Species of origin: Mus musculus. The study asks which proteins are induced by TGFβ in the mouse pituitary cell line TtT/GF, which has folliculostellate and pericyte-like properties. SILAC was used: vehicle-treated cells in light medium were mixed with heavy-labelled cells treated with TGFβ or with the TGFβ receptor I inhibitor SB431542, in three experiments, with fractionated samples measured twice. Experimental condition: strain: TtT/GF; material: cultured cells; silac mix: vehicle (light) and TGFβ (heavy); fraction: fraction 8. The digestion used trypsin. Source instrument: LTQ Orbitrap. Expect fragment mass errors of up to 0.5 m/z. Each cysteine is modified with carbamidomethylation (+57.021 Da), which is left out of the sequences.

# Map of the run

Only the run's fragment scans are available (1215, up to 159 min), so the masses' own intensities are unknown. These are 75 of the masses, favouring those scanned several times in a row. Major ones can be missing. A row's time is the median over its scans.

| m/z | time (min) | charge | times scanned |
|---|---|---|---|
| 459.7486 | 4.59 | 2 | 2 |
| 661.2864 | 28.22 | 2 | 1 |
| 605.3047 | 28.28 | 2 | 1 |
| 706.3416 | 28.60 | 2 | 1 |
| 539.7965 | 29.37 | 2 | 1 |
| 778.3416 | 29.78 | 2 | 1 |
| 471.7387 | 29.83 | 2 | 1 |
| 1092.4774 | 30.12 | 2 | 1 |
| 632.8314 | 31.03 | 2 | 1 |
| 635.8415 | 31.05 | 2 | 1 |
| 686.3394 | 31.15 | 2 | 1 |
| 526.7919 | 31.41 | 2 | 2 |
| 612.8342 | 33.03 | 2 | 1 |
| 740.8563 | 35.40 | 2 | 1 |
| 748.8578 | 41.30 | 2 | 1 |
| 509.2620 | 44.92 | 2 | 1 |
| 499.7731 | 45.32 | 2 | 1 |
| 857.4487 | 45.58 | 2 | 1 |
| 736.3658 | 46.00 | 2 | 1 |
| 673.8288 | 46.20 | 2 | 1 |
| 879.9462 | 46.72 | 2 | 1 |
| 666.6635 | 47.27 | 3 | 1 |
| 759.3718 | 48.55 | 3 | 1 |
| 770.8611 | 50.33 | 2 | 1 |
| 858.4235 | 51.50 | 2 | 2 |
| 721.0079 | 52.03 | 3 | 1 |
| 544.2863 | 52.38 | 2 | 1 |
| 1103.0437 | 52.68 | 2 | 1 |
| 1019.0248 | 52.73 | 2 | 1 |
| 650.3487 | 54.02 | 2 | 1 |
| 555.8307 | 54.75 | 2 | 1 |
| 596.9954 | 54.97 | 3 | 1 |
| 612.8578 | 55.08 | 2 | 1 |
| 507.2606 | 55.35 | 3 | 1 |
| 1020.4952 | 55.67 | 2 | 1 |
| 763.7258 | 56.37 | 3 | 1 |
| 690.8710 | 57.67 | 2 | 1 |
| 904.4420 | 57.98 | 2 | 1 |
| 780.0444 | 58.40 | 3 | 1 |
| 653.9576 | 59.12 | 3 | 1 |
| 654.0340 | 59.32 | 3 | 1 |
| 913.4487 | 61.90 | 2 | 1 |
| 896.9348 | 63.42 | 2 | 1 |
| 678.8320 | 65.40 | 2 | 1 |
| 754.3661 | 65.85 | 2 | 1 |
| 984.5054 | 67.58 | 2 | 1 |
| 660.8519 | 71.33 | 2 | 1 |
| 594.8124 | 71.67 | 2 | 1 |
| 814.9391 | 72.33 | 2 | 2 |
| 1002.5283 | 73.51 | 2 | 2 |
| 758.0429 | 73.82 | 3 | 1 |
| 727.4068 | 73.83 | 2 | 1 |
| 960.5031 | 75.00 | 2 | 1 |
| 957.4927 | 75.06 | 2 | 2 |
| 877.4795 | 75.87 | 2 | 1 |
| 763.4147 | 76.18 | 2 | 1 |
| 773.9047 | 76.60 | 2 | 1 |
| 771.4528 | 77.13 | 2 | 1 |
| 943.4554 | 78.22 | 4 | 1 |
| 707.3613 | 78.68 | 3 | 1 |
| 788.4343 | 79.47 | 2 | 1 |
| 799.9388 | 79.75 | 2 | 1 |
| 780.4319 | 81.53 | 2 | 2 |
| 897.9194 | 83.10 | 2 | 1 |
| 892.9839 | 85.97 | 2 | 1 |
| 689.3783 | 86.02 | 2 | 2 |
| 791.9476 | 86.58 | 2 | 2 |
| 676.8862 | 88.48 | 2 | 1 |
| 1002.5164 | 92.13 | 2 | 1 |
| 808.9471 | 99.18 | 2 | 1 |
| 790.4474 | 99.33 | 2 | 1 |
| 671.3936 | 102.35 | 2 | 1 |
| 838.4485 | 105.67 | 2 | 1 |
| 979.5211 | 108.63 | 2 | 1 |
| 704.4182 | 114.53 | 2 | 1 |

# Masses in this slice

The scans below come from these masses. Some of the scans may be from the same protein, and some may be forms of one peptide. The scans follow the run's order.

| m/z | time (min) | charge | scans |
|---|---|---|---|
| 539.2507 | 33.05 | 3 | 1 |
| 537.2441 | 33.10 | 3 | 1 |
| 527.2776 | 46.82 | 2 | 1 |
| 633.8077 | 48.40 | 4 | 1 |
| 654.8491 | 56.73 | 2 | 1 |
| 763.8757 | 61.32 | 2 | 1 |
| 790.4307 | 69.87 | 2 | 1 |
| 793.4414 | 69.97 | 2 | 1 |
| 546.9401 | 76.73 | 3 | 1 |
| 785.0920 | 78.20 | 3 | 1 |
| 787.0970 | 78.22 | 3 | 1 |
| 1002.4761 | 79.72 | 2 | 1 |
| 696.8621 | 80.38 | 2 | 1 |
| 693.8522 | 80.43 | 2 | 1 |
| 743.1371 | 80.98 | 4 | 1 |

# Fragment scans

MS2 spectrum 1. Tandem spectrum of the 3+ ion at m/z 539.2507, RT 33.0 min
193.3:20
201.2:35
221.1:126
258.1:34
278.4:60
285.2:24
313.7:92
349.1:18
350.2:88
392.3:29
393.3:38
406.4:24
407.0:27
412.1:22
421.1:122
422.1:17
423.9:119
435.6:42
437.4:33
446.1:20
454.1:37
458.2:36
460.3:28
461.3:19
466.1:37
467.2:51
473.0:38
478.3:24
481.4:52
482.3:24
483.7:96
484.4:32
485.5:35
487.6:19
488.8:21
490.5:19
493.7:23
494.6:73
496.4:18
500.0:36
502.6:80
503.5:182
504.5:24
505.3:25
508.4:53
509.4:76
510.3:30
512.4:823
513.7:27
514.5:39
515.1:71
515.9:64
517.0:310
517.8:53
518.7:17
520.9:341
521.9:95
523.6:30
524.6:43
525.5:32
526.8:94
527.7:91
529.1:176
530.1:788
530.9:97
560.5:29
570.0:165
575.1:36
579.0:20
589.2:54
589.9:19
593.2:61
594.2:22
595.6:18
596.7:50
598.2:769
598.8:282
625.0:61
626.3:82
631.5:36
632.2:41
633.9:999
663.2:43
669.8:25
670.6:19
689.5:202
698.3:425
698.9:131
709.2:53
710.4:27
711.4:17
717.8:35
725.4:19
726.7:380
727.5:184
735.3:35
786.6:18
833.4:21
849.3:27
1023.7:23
Annotation:
ion	m/z
y2 +PR[Label:13C(6)]	278.4
y4 +PH	512.4
y6 +GG	626.3
y6^2+	313.7
y9^2+ +PGW	483.7
y10 +G	1023.7
y11^2+ +D	570.0
y12^2+ +G	598.2
y13^2+ +A	633.9
y14^2+ +E	698.3
y15^2+ +G	726.7
b2 +YG	221.1
b3 +E	350.2
b4 +A	421.1
b5 +G	478.3
b6 +D	593.2
y14-18^2+	689.5
b4 13C	422.1
b6 13C	594.2
Candidate: YGEAGDGPGWGGPHPR[Label:13C(6)]
ID confidence: very strong
Alternative assignments: n/a
Protein: Valine--tRNA ligase (Vars1, Q9Z1Q9)

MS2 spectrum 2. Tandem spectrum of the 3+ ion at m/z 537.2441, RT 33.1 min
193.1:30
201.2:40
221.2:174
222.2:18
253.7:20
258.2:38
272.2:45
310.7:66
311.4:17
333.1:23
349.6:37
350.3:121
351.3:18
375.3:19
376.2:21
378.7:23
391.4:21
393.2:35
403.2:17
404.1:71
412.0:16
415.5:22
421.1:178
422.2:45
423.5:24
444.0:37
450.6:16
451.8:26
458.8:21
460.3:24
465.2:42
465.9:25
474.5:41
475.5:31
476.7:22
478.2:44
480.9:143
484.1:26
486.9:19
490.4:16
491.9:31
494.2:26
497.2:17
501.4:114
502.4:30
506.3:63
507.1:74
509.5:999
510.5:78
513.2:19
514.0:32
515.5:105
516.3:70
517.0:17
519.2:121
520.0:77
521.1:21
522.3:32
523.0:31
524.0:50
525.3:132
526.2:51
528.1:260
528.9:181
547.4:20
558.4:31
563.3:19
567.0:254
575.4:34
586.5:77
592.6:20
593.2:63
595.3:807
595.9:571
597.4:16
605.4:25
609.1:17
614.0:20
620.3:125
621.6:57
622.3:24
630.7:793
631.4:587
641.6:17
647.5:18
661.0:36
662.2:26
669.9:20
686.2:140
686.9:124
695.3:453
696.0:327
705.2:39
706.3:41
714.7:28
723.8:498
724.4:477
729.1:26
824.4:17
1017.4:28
Against scan 1, this peptide measures about 6.02 Da lighter. The peaks in common include scan 1's b2, b3, b5 and b6. Moved by the same mass, divided by the ion's charge: scan 1's y2 to 272.2, y4 to 506.3, y6 to 620.3, y9^2+ to 480.9, y10 to 1017.4.
Annotation:
ion	m/z
y2 +PR	272.2
y4 +PH	506.3
y6 +GG	620.3
y9^2+ +PGW	480.9
y10 +G	1017.4
y10^2+	509.5
y11^2+ +D	567.0
y12^2+ +G	595.3
y13^2+ +A	630.7
y14^2+ +E	695.3
y15^2+ +G	723.8
b2 +YG	221.2
b3 +E	350.3
b5 +AG	478.2
b6 +D	593.2
b11-18^2+	515.5
a2	193.1
b4 or y13^3+	421.1
b3 13C	351.3
Candidate: YGEAGDGPGWGGPHPR
ID confidence: very strong
Alternative assignments: n/a
Protein: Valine--tRNA ligase (Vars1, Q9Z1Q9)

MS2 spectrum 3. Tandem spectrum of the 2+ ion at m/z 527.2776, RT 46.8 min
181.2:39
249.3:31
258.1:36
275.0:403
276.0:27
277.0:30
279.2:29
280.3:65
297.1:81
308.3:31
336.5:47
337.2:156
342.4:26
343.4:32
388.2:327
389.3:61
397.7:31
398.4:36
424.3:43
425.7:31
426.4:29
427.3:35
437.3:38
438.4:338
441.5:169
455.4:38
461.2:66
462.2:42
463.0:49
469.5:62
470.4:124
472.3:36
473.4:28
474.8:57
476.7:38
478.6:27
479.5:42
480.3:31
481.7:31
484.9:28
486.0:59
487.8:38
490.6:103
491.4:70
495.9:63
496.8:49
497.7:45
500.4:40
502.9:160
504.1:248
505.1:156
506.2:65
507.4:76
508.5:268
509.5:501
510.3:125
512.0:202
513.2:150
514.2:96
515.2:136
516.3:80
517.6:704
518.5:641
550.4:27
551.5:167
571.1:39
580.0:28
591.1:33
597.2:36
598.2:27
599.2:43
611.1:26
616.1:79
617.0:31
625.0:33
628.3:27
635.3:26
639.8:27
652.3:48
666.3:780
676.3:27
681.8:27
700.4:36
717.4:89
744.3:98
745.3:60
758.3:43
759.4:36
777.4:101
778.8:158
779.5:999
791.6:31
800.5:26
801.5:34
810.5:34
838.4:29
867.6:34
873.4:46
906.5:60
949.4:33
Annotation:
ion	m/z
y1 +R[Label:13C(6)]	181.2
y2 +V	280.3
y3 +G	337.2
y4 +T	438.4
y5 +I	551.5
y6 +D	666.3
y7 +I	779.5
y8^2+ +C	470.4
b2 +NC	275.0
b3 +I	388.2
b6 +DIT	717.4
b8 +GV	873.4
b2-17	258.1
b5-17	599.2
b3 13C	389.3
Candidate: NCIDITGVR[Label:13C(6)]
ID confidence: very strong
Alternative assignments: n/a
Protein: Vesicular integral-membrane protein VIP36 (Lman2, Q9DBH5)

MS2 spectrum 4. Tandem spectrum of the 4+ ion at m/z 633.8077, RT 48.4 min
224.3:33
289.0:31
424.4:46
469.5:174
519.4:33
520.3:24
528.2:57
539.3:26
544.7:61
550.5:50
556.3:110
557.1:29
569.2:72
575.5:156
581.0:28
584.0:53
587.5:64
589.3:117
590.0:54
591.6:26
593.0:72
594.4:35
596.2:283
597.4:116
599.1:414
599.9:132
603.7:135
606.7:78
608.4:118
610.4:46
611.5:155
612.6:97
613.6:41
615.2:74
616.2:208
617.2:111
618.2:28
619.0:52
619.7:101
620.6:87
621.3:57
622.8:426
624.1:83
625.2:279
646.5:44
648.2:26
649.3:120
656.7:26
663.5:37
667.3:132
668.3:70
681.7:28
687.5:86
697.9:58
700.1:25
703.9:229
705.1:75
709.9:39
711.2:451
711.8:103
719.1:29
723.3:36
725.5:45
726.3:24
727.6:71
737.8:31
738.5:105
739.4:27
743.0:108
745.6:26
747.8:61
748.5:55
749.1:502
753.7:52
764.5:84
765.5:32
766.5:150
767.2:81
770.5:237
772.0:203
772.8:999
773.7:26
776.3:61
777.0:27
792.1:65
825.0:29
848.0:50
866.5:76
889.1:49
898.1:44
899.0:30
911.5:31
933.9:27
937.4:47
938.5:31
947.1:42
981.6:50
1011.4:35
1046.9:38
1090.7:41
Annotation:
ion	m/z
y4	424.4
y5 +D	539.3
y6 +G	596.2
y7 +A	667.3
y8 +A	738.5
y10 +GA	866.5
y11 +D	981.6
y13^2+ +PH	608.4
y18^3+	603.7
y20^3+ +DH	687.5
y21^3+ +A	711.2
y22^3+ +L	749.1
y23^3+ +A	772.8
b3 +GCA	289.0
b16^3+	575.5
b17^3+ +A	599.1
b18^3+ +A	622.8
b21^3+ +AGD	703.9
b23^3+ +AE	770.5
y7-18 or y19^3+	649.3
y7 13C	668.3
y8 13C	739.4
Candidate: GCALADHLLHTQPHDGAAAGDAEAK[Label:13C(6)]
ID confidence: very strong
Alternative assignments: n/a
Protein: Tripeptidyl-peptidase 2 (Tpp2, Q64514)

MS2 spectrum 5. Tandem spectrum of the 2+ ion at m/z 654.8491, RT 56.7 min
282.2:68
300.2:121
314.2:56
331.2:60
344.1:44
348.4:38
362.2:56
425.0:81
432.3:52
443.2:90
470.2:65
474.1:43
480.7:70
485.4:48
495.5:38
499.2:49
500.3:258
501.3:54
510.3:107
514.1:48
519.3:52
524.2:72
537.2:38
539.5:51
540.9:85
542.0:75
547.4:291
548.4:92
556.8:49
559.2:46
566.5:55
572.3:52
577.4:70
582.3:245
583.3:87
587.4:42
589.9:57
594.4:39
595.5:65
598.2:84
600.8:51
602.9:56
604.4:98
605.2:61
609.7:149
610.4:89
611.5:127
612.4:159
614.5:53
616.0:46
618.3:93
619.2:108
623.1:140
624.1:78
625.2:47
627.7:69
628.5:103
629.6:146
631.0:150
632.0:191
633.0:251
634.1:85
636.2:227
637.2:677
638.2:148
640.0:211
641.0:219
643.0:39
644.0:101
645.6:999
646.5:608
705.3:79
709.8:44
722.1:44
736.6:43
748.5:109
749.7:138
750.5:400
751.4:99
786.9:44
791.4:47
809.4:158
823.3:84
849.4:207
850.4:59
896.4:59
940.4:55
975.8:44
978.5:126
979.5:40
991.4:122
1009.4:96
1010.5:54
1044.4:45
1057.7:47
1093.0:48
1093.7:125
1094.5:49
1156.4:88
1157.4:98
Annotation:
ion	m/z
y2 +FK[Label:13C(6)]	300.2
y4 +SI	500.3
y5 +H	637.2
y6 +I	750.5
y7 +V	849.4
y8 +E	978.5
y9 +D	1093.7
y9^2+	547.4
y10^2+ +N	604.4
b3 +TND	331.2
b5 +EV	559.2
b7 +IH	809.4
b8 +S	896.4
b9 +I	1009.4
y2-18	282.2
b3-17	314.2
b4-17	443.2
b7-18	791.4
b9-18	991.4
precursor-18^2+	645.6
y4 13C	501.3
y5 13C	638.2
y6 13C	751.4
y7 13C	850.4
y8 13C	979.5
b9 13C	1010.5
y9 13C	1094.5
Candidate: TNDEVIHSIFK[Label:13C(6)]
ID confidence: very strong
Alternative assignments: n/a
Protein: Transportin-3 (Tnpo3, Q6P2B1)

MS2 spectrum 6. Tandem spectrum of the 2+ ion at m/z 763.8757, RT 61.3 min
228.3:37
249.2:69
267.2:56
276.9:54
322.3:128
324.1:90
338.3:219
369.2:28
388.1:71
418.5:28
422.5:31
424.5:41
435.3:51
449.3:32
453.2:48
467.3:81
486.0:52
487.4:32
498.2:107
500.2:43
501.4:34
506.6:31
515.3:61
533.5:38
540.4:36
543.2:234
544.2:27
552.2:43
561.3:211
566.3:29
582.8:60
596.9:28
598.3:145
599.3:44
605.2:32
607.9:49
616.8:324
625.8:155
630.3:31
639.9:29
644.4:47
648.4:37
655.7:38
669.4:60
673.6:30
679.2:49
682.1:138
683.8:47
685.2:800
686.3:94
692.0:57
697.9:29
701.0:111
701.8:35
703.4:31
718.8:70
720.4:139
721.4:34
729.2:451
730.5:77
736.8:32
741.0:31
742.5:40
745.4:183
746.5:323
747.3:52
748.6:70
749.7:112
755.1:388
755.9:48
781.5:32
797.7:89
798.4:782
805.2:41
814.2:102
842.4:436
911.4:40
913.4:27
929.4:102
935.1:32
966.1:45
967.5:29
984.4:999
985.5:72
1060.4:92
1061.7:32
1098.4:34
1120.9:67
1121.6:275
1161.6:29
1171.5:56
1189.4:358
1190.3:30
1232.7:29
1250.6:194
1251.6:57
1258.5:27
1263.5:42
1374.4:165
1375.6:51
Annotation:
ion	m/z
y3 +GQK[Label:13C(6)]	338.3
y4 +E	467.3
y5 +M	598.3
y6 +S	685.2
y7 +L	798.4
y8 +W	984.4
y9 +H	1121.6
y9^2+	561.3
y10 +E	1250.6
y10^2+	625.8
b4	543.2
b5 +W	729.2
b6 +L	842.4
b7 +S	929.4
b8 +M	1060.4
b9 +E	1189.4
b11 +GQ	1374.4
y4-18	449.3
y10-18^2+	616.8
b3-18	388.1
b7-18	911.4
b9-18	1171.5
a2	249.2
a4	515.3
precursor-18^2+	755.1
b4 13C	544.2
y5 13C	599.3
y6 13C	686.3
y8 13C	985.5
b9 13C	1190.3
y10 13C	1251.6
b11 13C	1375.6
Candidate: YLEHWLSMEGQK[Label:13C(6)]
ID confidence: very strong
Alternative assignments: n/a
Protein: Phosphoenolpyruvate carboxykinase [GTP], mitochondrial (Pck2, Q8BH04)

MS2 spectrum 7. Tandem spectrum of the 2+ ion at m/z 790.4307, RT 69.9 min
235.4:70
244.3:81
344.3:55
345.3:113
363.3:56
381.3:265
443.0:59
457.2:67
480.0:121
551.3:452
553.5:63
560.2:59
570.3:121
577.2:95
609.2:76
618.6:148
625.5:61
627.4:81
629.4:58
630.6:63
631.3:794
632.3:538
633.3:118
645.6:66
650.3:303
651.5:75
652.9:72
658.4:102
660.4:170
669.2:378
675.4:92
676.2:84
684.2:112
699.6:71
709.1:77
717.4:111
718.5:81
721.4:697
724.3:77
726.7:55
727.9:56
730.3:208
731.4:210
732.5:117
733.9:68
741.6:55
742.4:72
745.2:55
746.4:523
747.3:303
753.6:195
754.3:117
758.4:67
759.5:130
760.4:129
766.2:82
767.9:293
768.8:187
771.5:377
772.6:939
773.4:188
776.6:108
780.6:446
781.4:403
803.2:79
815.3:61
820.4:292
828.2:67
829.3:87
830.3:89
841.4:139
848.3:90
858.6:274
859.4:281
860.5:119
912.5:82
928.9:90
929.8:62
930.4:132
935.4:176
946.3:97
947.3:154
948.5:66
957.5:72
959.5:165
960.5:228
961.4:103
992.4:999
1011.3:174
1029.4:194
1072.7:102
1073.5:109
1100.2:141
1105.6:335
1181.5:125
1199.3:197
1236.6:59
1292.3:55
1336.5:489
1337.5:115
Annotation:
ion	m/z
y2 +PK	244.3
y3 +H	381.3
y4 +V	480.0
y5 +A	551.3
y6 +V	650.3
y7 +A	721.4
y8 +V	820.4
y9 +D	935.4
y10 +G	992.4
y11 +L	1105.6
y11^2+	553.5
y12 +M	1236.6
y14^2+ +ET	733.9
b3 +IET	344.3
b8	859.4
b9 +A	930.4
b10 +V	1029.4
b13 +AVH	1336.5
b4-18	457.2
b5-18	570.3
b7-18	742.4
b8-18	841.4
b9-18	912.5
b10-18	1011.3
b12-18	1181.5
a5	560.2
y13^2+ or b13^2+	669.2
y6 13C	651.5
b8 13C	860.5
Candidate: IETMLGDVAVAVHPK
ID confidence: very strong
Alternative assignments: n/a
Protein: Valine--tRNA ligase (Vars1, Q9Z1Q9)

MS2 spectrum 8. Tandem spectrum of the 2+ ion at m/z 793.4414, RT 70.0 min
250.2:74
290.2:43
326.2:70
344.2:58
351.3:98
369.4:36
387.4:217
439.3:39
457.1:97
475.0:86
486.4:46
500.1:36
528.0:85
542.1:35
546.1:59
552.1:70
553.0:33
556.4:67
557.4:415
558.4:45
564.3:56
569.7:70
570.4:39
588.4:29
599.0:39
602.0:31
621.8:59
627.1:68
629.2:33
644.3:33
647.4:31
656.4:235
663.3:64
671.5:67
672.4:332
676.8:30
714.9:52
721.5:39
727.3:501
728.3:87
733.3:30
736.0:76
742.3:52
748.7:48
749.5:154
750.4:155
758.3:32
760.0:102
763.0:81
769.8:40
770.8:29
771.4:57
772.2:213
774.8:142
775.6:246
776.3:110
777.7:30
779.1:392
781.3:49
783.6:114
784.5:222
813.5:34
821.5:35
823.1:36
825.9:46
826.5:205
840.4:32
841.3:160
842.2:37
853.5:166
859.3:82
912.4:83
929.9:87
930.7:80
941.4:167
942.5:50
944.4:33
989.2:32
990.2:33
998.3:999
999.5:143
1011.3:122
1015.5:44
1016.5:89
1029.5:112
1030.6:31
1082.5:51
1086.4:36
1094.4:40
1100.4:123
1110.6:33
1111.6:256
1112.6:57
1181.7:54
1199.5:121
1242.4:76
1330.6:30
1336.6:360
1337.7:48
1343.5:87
Against scan 7, the neutral mass is about 6.02 Da heavier. Recurring here: scan 7's b3, b8, b10 and b13. Moved by the same mass: that scan's y2 to 250.2, y3 to 387.4, y4 to 486.4, y5 to 557.4, y6 to 656.4.
Annotation:
ion	m/z
y2 +PK[Label:13C(6)]	250.2
y3 +H	387.4
y4 +V	486.4
y5 +A	557.4
y6 +V	656.4
y7 +A	727.3
y8 +V	826.5
y9 +D	941.4
y10 +G	998.3
y11 +L	1111.6
y13 +TM	1343.5
y13^2+	672.4
b3 +IET	344.2
b4 +M	475.0
b5 +L	588.4
b8 +GDV	859.3
b10 +AV	1029.5
b11 +A	1100.4
b12 +V	1199.5
b13 +H	1336.6
b3-18	326.2
b4-18	457.1
b7-18	742.3
b8-18	841.3
b9-18	912.4
b10-18	1011.3
b11-18	1082.5
b12-18	1181.7
precursor-18^2+	784.5
y5 13C	558.4
y7 13C	728.3
b8-18 13C	842.2
y9 13C	942.5
y10 13C	999.5
b10 13C	1030.6
y11 13C	1112.6
b13 13C	1337.7
Candidate: IETMLGDVAVAVHPK[Label:13C(6)]
ID confidence: very strong
Alternative assignments: n/a
Protein: Valine--tRNA ligase (Vars1, Q9Z1Q9)

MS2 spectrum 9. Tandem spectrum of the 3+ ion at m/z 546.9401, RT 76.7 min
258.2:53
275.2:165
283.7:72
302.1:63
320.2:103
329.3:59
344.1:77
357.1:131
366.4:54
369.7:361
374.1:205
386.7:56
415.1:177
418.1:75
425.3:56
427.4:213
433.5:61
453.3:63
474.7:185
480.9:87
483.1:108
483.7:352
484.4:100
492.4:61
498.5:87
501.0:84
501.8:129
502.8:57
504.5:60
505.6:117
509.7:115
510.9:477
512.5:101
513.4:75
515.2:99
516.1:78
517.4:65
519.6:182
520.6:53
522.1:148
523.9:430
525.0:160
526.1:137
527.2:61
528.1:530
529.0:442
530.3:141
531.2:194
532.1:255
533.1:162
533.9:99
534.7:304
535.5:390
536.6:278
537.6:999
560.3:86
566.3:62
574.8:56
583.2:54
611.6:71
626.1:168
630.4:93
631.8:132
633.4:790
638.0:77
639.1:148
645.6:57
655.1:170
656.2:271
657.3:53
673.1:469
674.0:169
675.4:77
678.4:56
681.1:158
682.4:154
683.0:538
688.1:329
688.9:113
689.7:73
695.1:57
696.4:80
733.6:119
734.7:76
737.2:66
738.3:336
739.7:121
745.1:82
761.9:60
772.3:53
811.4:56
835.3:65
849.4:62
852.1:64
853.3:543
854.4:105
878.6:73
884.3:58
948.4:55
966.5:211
Annotation:
ion	m/z
y3 +YHK[Label:13C(6)]	453.3
y4 +L	566.3
y6 +GD	738.3
y6^2+	369.7
y7 +D	853.3
y7^2+	427.4
y8 +L	966.5
y8^2+	483.7
y10^2+ +WI	633.4
y11^2+ +V	683.0
b3 +CNV	374.1
b4 +W	560.3
b9^2+	537.6
b11^2+ +LY	675.4
b3-17	357.1
b9-18^2+	528.1
y7 13C	854.4
Candidate: CNVWILDGDLYHK[Label:13C(6)]
ID confidence: very strong
Alternative assignments: n/a
Protein: Cytoplasmic dynein 1 light intermediate chain 1 (Dync1li1, Q8R1Q8) (or a close relative)

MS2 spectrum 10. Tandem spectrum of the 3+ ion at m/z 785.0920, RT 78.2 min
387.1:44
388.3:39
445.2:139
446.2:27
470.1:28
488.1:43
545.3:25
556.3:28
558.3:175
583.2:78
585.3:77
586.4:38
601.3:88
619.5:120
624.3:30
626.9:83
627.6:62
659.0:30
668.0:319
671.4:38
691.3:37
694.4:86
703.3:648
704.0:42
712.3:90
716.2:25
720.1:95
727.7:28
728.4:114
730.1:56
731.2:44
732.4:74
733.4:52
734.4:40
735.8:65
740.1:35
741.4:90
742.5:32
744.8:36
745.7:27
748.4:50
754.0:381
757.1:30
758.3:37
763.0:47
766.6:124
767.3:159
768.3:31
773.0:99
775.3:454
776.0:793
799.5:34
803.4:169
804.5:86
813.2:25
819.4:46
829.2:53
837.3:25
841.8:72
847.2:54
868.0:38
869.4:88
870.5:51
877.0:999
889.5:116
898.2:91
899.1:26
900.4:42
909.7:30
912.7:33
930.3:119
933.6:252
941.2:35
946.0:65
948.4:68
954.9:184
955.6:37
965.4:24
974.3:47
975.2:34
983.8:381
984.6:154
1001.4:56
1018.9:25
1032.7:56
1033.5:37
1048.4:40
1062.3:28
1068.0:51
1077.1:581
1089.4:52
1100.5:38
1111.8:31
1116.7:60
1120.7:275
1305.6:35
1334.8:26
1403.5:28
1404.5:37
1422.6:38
Annotation:
ion	m/z
y4	445.2
y5 +I	558.3
y6 +I	671.4
y7 +G	728.4
y8 +A	799.5
y9 +T	900.4
y11 +EA	1100.5
y12^2+ +H	619.5
y13 +P	1334.8
y13^2+	668.0
y14^2+ +A	703.3
y15^2+ +T	754.0
y16^2+ +V	803.4
y17^2+ +F	877.0
y18^2+ +I	933.6
y21^2+ +GET	1077.1
y22^2+ +S	1120.7
b4	387.1
b5 +T	488.1
b6 +I	601.3
b7 +F	748.4
b9 +VT	948.4
b11 +AP	1116.7
b18^2+	898.2
b19^2+ +I	954.9
b20^2+ +G	983.8
y14-18^2+	694.4
b6-18	583.2
b18-18^2+	889.5
y4 13C	446.2
Candidate: ISGETIFVTAPHEATAGIIGVNR
ID confidence: very strong
Alternative assignments: n/a
Protein: Clathrin heavy chain 1 (Cltc, Q68FD5)

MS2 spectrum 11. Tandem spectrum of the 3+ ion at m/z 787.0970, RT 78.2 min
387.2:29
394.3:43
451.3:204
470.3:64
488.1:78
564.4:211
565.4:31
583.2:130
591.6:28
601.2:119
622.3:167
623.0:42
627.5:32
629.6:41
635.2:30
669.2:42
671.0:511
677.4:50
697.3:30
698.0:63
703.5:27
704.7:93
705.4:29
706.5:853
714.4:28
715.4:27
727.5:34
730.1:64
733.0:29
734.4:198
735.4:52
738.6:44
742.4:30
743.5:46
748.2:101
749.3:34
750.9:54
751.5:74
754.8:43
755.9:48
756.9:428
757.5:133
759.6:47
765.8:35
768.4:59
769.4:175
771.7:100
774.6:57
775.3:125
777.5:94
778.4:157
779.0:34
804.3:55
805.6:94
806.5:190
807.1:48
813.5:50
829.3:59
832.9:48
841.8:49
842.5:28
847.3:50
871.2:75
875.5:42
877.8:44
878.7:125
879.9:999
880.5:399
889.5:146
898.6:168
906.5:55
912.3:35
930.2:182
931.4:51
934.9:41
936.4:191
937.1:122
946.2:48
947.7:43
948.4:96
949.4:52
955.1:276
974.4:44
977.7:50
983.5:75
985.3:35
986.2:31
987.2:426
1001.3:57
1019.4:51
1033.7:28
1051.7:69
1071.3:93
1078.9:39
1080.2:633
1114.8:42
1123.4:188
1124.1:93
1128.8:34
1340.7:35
Against scan 10, the neutral mass is about 6.02 Da heavier. Recurring here: scan 10's b4, b5, b6, b9, b18^2+ and b19^2+. Shifted by that mass: that scan's y4 to 451.3, y5 to 564.4, y6 to 677.4, y7 to 734.4, y8 to 805.6.
Annotation:
ion	m/z
y3 +VNR[Label:13C(6)]	394.3
y4 +G	451.3
y5 +I	564.4
y6 +I	677.4
y7 +G	734.4
y8 +A	805.6
y9 +T	906.5
y10 +A	977.7
y12^2+ +HE	622.3
y13 +P	1340.7
y13^2+	671.0
y14^2+ +A	706.5
y15^2+ +T	756.9
y16^2+ +V	806.5
y17^2+ +F	879.9
y18^2+ +I	936.4
y19^2+ +T	987.2
y20^2+ +E	1051.7
y21^2+ +G	1080.2
y22^2+ +S	1123.4
b4	387.2
b5 +T	488.1
b6 +I	601.2
b8 +FV	847.3
b9 +T	948.4
b10 +A	1019.4
b15^2+	778.4
b18^2+ +AGI	898.6
b19^2+ +I	955.1
y21-18^2+	1071.3
b5-18	470.3
b6-18	583.2
b7 or y15-18^2+	748.2
y9-17 or b18-18^2+	889.5
y5 13C	565.4
y7 13C	735.4
b9 13C	949.4
Candidate: ISGETIFVTAPHEATAGIIGVNR[Label:13C(6)]
ID confidence: very strong
Alternative assignments: n/a
Protein: Clathrin heavy chain 1 (Cltc, Q68FD5)

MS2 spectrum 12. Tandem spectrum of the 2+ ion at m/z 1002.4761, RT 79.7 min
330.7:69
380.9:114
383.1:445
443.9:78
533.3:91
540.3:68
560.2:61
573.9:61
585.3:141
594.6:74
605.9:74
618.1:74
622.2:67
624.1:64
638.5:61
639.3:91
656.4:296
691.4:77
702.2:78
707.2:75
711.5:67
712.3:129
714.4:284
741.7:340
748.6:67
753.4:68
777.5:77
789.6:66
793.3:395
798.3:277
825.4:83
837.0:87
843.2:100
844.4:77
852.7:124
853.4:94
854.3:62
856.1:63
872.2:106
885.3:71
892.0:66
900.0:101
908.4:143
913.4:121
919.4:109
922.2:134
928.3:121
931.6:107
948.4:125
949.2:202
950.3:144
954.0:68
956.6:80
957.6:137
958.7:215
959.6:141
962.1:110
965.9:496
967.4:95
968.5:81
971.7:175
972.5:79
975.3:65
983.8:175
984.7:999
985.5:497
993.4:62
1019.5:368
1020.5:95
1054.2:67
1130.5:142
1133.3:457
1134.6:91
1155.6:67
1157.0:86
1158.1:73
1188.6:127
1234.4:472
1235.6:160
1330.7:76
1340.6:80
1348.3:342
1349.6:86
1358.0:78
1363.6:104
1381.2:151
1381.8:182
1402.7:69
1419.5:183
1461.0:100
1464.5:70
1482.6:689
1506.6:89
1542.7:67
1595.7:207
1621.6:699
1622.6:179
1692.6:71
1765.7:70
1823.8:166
Annotation:
ion	m/z
y3 +AMR[Label:13C(6)]	383.1
y5 +SD	585.3
y6 +A	656.4
y7 +H	793.3
y8 +E	922.2
y9 +P	1019.5
y10 +N	1133.3
y11 +T	1234.4
y12 +F	1381.8
y12^2+	691.4
y13 +T	1482.6
y13^2+	741.7
y14 +I	1595.7
y14^2+	798.3
b12	1348.3
b13 +A	1419.5
b14 +S	1506.6
b15 +D	1621.6
b16 +A	1692.6
b17 +M	1823.8
y12-18	1363.6
y13-18	1464.5
b8-18	853.4
b9-18	967.4
b13-17	1402.7
precursor-18^2+	993.4
b8-18 13C	854.3
y9 13C	1020.5
y11 13C	1235.6
b15 13C	1622.6
Candidate: GFGFITFTNPEHASDAMR[Label:13C(6)]
ID confidence: very strong
Alternative assignments: n/a
Protein: RNA-binding protein 3 (Rbm3, O89086)

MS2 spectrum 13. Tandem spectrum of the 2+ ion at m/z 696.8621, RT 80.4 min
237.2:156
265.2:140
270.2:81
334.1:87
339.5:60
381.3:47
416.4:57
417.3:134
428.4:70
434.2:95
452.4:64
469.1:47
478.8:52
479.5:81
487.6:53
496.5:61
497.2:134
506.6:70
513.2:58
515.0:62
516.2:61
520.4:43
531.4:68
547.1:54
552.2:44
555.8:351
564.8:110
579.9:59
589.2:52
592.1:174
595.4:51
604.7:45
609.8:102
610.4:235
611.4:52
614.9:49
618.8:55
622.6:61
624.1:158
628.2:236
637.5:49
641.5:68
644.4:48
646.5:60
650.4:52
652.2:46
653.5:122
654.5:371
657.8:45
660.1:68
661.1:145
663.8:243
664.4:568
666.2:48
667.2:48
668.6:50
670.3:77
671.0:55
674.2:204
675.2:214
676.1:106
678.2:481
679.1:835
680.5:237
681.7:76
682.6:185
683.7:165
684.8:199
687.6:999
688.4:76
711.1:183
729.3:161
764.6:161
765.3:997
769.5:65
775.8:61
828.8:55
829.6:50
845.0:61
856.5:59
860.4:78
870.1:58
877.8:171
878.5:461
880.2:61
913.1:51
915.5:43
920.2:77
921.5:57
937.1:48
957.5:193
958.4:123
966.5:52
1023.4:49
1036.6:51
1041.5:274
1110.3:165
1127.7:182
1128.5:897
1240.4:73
Annotation:
ion	m/z
y3 +LWK[Label:13C(6)]	452.4
y5 +PD	664.4
y6 +T	765.3
y7 +L	878.5
y8 +Y	1041.5
y9 +S	1128.5
y9^2+	564.8
b2 +TY	265.2
b5 +SYL	628.2
b6 +T	729.3
b10	1240.4
y3-18	434.2
y7-18	860.4
y8-18	1023.4
y9-18^2+	555.8
b3-18	334.1
b4-18	497.2
a2	237.2
precursor-18^2+	687.6
Candidate: TYSYLTPDLWK[Label:13C(6)]
ID confidence: very strong
Alternative assignments: n/a
Protein: Small ribosomal subunit protein uS5 (Rps2, P25444)

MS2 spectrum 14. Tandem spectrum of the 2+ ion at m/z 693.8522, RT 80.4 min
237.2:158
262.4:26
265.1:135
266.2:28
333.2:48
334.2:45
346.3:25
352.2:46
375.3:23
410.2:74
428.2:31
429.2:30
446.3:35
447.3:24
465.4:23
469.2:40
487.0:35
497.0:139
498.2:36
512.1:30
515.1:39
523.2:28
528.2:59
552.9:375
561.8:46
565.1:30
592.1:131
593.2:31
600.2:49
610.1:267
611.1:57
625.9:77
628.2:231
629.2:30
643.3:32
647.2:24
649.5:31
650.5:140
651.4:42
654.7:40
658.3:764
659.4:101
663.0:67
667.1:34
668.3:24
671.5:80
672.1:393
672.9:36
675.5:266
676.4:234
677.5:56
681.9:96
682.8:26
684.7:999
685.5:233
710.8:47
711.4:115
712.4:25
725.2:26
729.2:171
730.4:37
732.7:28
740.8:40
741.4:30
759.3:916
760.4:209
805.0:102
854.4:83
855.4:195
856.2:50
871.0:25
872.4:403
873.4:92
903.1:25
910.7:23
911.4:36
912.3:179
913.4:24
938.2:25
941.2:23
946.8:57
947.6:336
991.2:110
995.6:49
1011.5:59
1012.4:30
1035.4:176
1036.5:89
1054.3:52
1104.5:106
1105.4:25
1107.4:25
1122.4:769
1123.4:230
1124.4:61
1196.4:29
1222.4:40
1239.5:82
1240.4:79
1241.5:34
Against scan 13, the neutral mass is about 6.02 Da lighter. Shared peaks include that scan's b2, b5 and b6. Moved by the same mass: scan 13's y5 to 658.3, y6 to 759.3, y7 to 872.4, y8 to 1035.4, y9 to 1122.4.
Annotation:
ion	m/z
y2 +WK	333.2
y5 +PDL	658.3
y6 +T	759.3
y7 +L	872.4
y8 +Y	1035.4
y9 +S	1122.4
y10^2+ +Y	643.3
b2 +TY	265.1
b3 +S	352.2
b4 +Y	515.1
b5 +L	628.2
b6 +T	729.2
b9 +PDL	1054.3
y3-18	428.2
y7-18	854.4
y7-17	855.4
y9-18	1104.5
y9-18^2+	552.9
b4-18	497.0
b5-18	610.1
b10-18	1222.4
a5	600.2
precursor-18^2+	684.7
b4-18 13C	498.2
b5-18 13C	611.1
b5 13C	629.2
y5 13C	659.4
b6 13C	730.4
y6 13C	760.4
y7 13C	873.4
y8 13C	1036.5
y9 13C	1123.4
Candidate: TYSYLTPDLWK
ID confidence: very strong
Alternative assignments: n/a
Protein: Small ribosomal subunit protein uS5 (Rps2, P25444)

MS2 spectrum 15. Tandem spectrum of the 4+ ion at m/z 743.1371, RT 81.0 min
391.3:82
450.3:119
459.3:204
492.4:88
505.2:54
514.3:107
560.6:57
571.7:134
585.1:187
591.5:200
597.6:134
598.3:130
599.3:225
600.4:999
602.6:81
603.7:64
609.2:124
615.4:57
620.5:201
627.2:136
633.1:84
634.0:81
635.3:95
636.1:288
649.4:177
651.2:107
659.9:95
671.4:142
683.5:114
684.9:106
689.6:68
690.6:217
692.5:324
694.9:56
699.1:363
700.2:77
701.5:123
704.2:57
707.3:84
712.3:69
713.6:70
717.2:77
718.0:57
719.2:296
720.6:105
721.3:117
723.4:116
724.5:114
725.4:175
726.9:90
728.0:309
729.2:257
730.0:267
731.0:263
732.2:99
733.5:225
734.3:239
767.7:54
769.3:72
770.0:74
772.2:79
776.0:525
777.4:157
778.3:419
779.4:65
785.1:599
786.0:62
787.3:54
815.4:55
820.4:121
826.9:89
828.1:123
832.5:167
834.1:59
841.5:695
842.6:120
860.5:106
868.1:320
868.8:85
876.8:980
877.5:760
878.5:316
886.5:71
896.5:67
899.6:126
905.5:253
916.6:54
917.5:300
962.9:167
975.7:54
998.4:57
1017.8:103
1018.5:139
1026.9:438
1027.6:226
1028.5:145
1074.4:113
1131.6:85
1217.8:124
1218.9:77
Annotation:
ion	m/z
y3 +PLR[Label:13C(6)]	391.3
y4 +T	492.4
y5 +Q	620.5
y8 +PTV	917.5
y11 +GDQ	1217.8
b6	627.2
b12^2+	649.4
b13^2+ +V	699.1
b15^2+ +TA	785.1
b16^2+ +L	841.5
b17^2+ +A	876.8
b18^2+ +G	905.5
b19^2+ +D	962.9
b20^2+ +Q	1026.9
y8-18	899.6
b15-18^2+	776.0
b17-18^2+	868.1
b18-18^2+	896.5
y6-18 or y13^2+	701.5
y7 or b8-18	820.4
y11 13C	1218.9
Candidate: FGGEHVPNSPFQVTALAGDQPTVQTPLR[Label:13C(6)]
ID confidence: very strong
Alternative assignments: n/a
Protein: Filamin-A (Flna, Q8BTM8)

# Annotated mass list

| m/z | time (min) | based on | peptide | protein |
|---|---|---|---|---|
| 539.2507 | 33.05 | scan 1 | YGEAGDGPGWGGPHPR[Label:13C(6)] | Vars1 |
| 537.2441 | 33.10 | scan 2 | YGEAGDGPGWGGPHPR | Vars1 |
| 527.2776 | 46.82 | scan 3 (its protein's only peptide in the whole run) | NCIDITGVR[Label:13C(6)] | Lman2 (rests on one peptide) |
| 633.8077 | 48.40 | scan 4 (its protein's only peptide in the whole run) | GCALADHLLHTQPHDGAAAGDAEAK[Label:13C(6)] | Tpp2 (rests on one peptide) |
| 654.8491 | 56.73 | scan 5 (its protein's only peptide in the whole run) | TNDEVIHSIFK[Label:13C(6)] | Tnpo3 (rests on one peptide) |
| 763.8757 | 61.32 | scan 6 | YLEHWLSMEGQK[Label:13C(6)] | Pck2 |
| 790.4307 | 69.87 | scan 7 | IETMLGDVAVAVHPK | Vars1 |
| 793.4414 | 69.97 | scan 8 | IETMLGDVAVAVHPK[Label:13C(6)] | Vars1 |
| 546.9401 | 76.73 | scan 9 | CNVWILDGDLYHK[Label:13C(6)] | Dync1li1 (or a close relative) |
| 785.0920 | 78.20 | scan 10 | ISGETIFVTAPHEATAGIIGVNR | Cltc |
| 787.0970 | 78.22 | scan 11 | ISGETIFVTAPHEATAGIIGVNR[Label:13C(6)] | Cltc |
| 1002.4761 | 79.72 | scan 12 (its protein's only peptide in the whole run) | GFGFITFTNPEHASDAMR[Label:13C(6)] | Rbm3 (rests on one peptide) |
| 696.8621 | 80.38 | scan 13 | TYSYLTPDLWK[Label:13C(6)] | Rps2 |
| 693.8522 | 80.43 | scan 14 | TYSYLTPDLWK | Rps2 |
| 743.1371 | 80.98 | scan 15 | FGGEHVPNSPFQVTALAGDQPTVQTPLR[Label:13C(6)] | Flna |

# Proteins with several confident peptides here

- Scans 1, 2, 7 and 8: 2 peptides of Valine--tRNA ligase (Vars1, Q9Z1Q9). These scans cover residues 24-39 and 537-551 of its 1263 residues.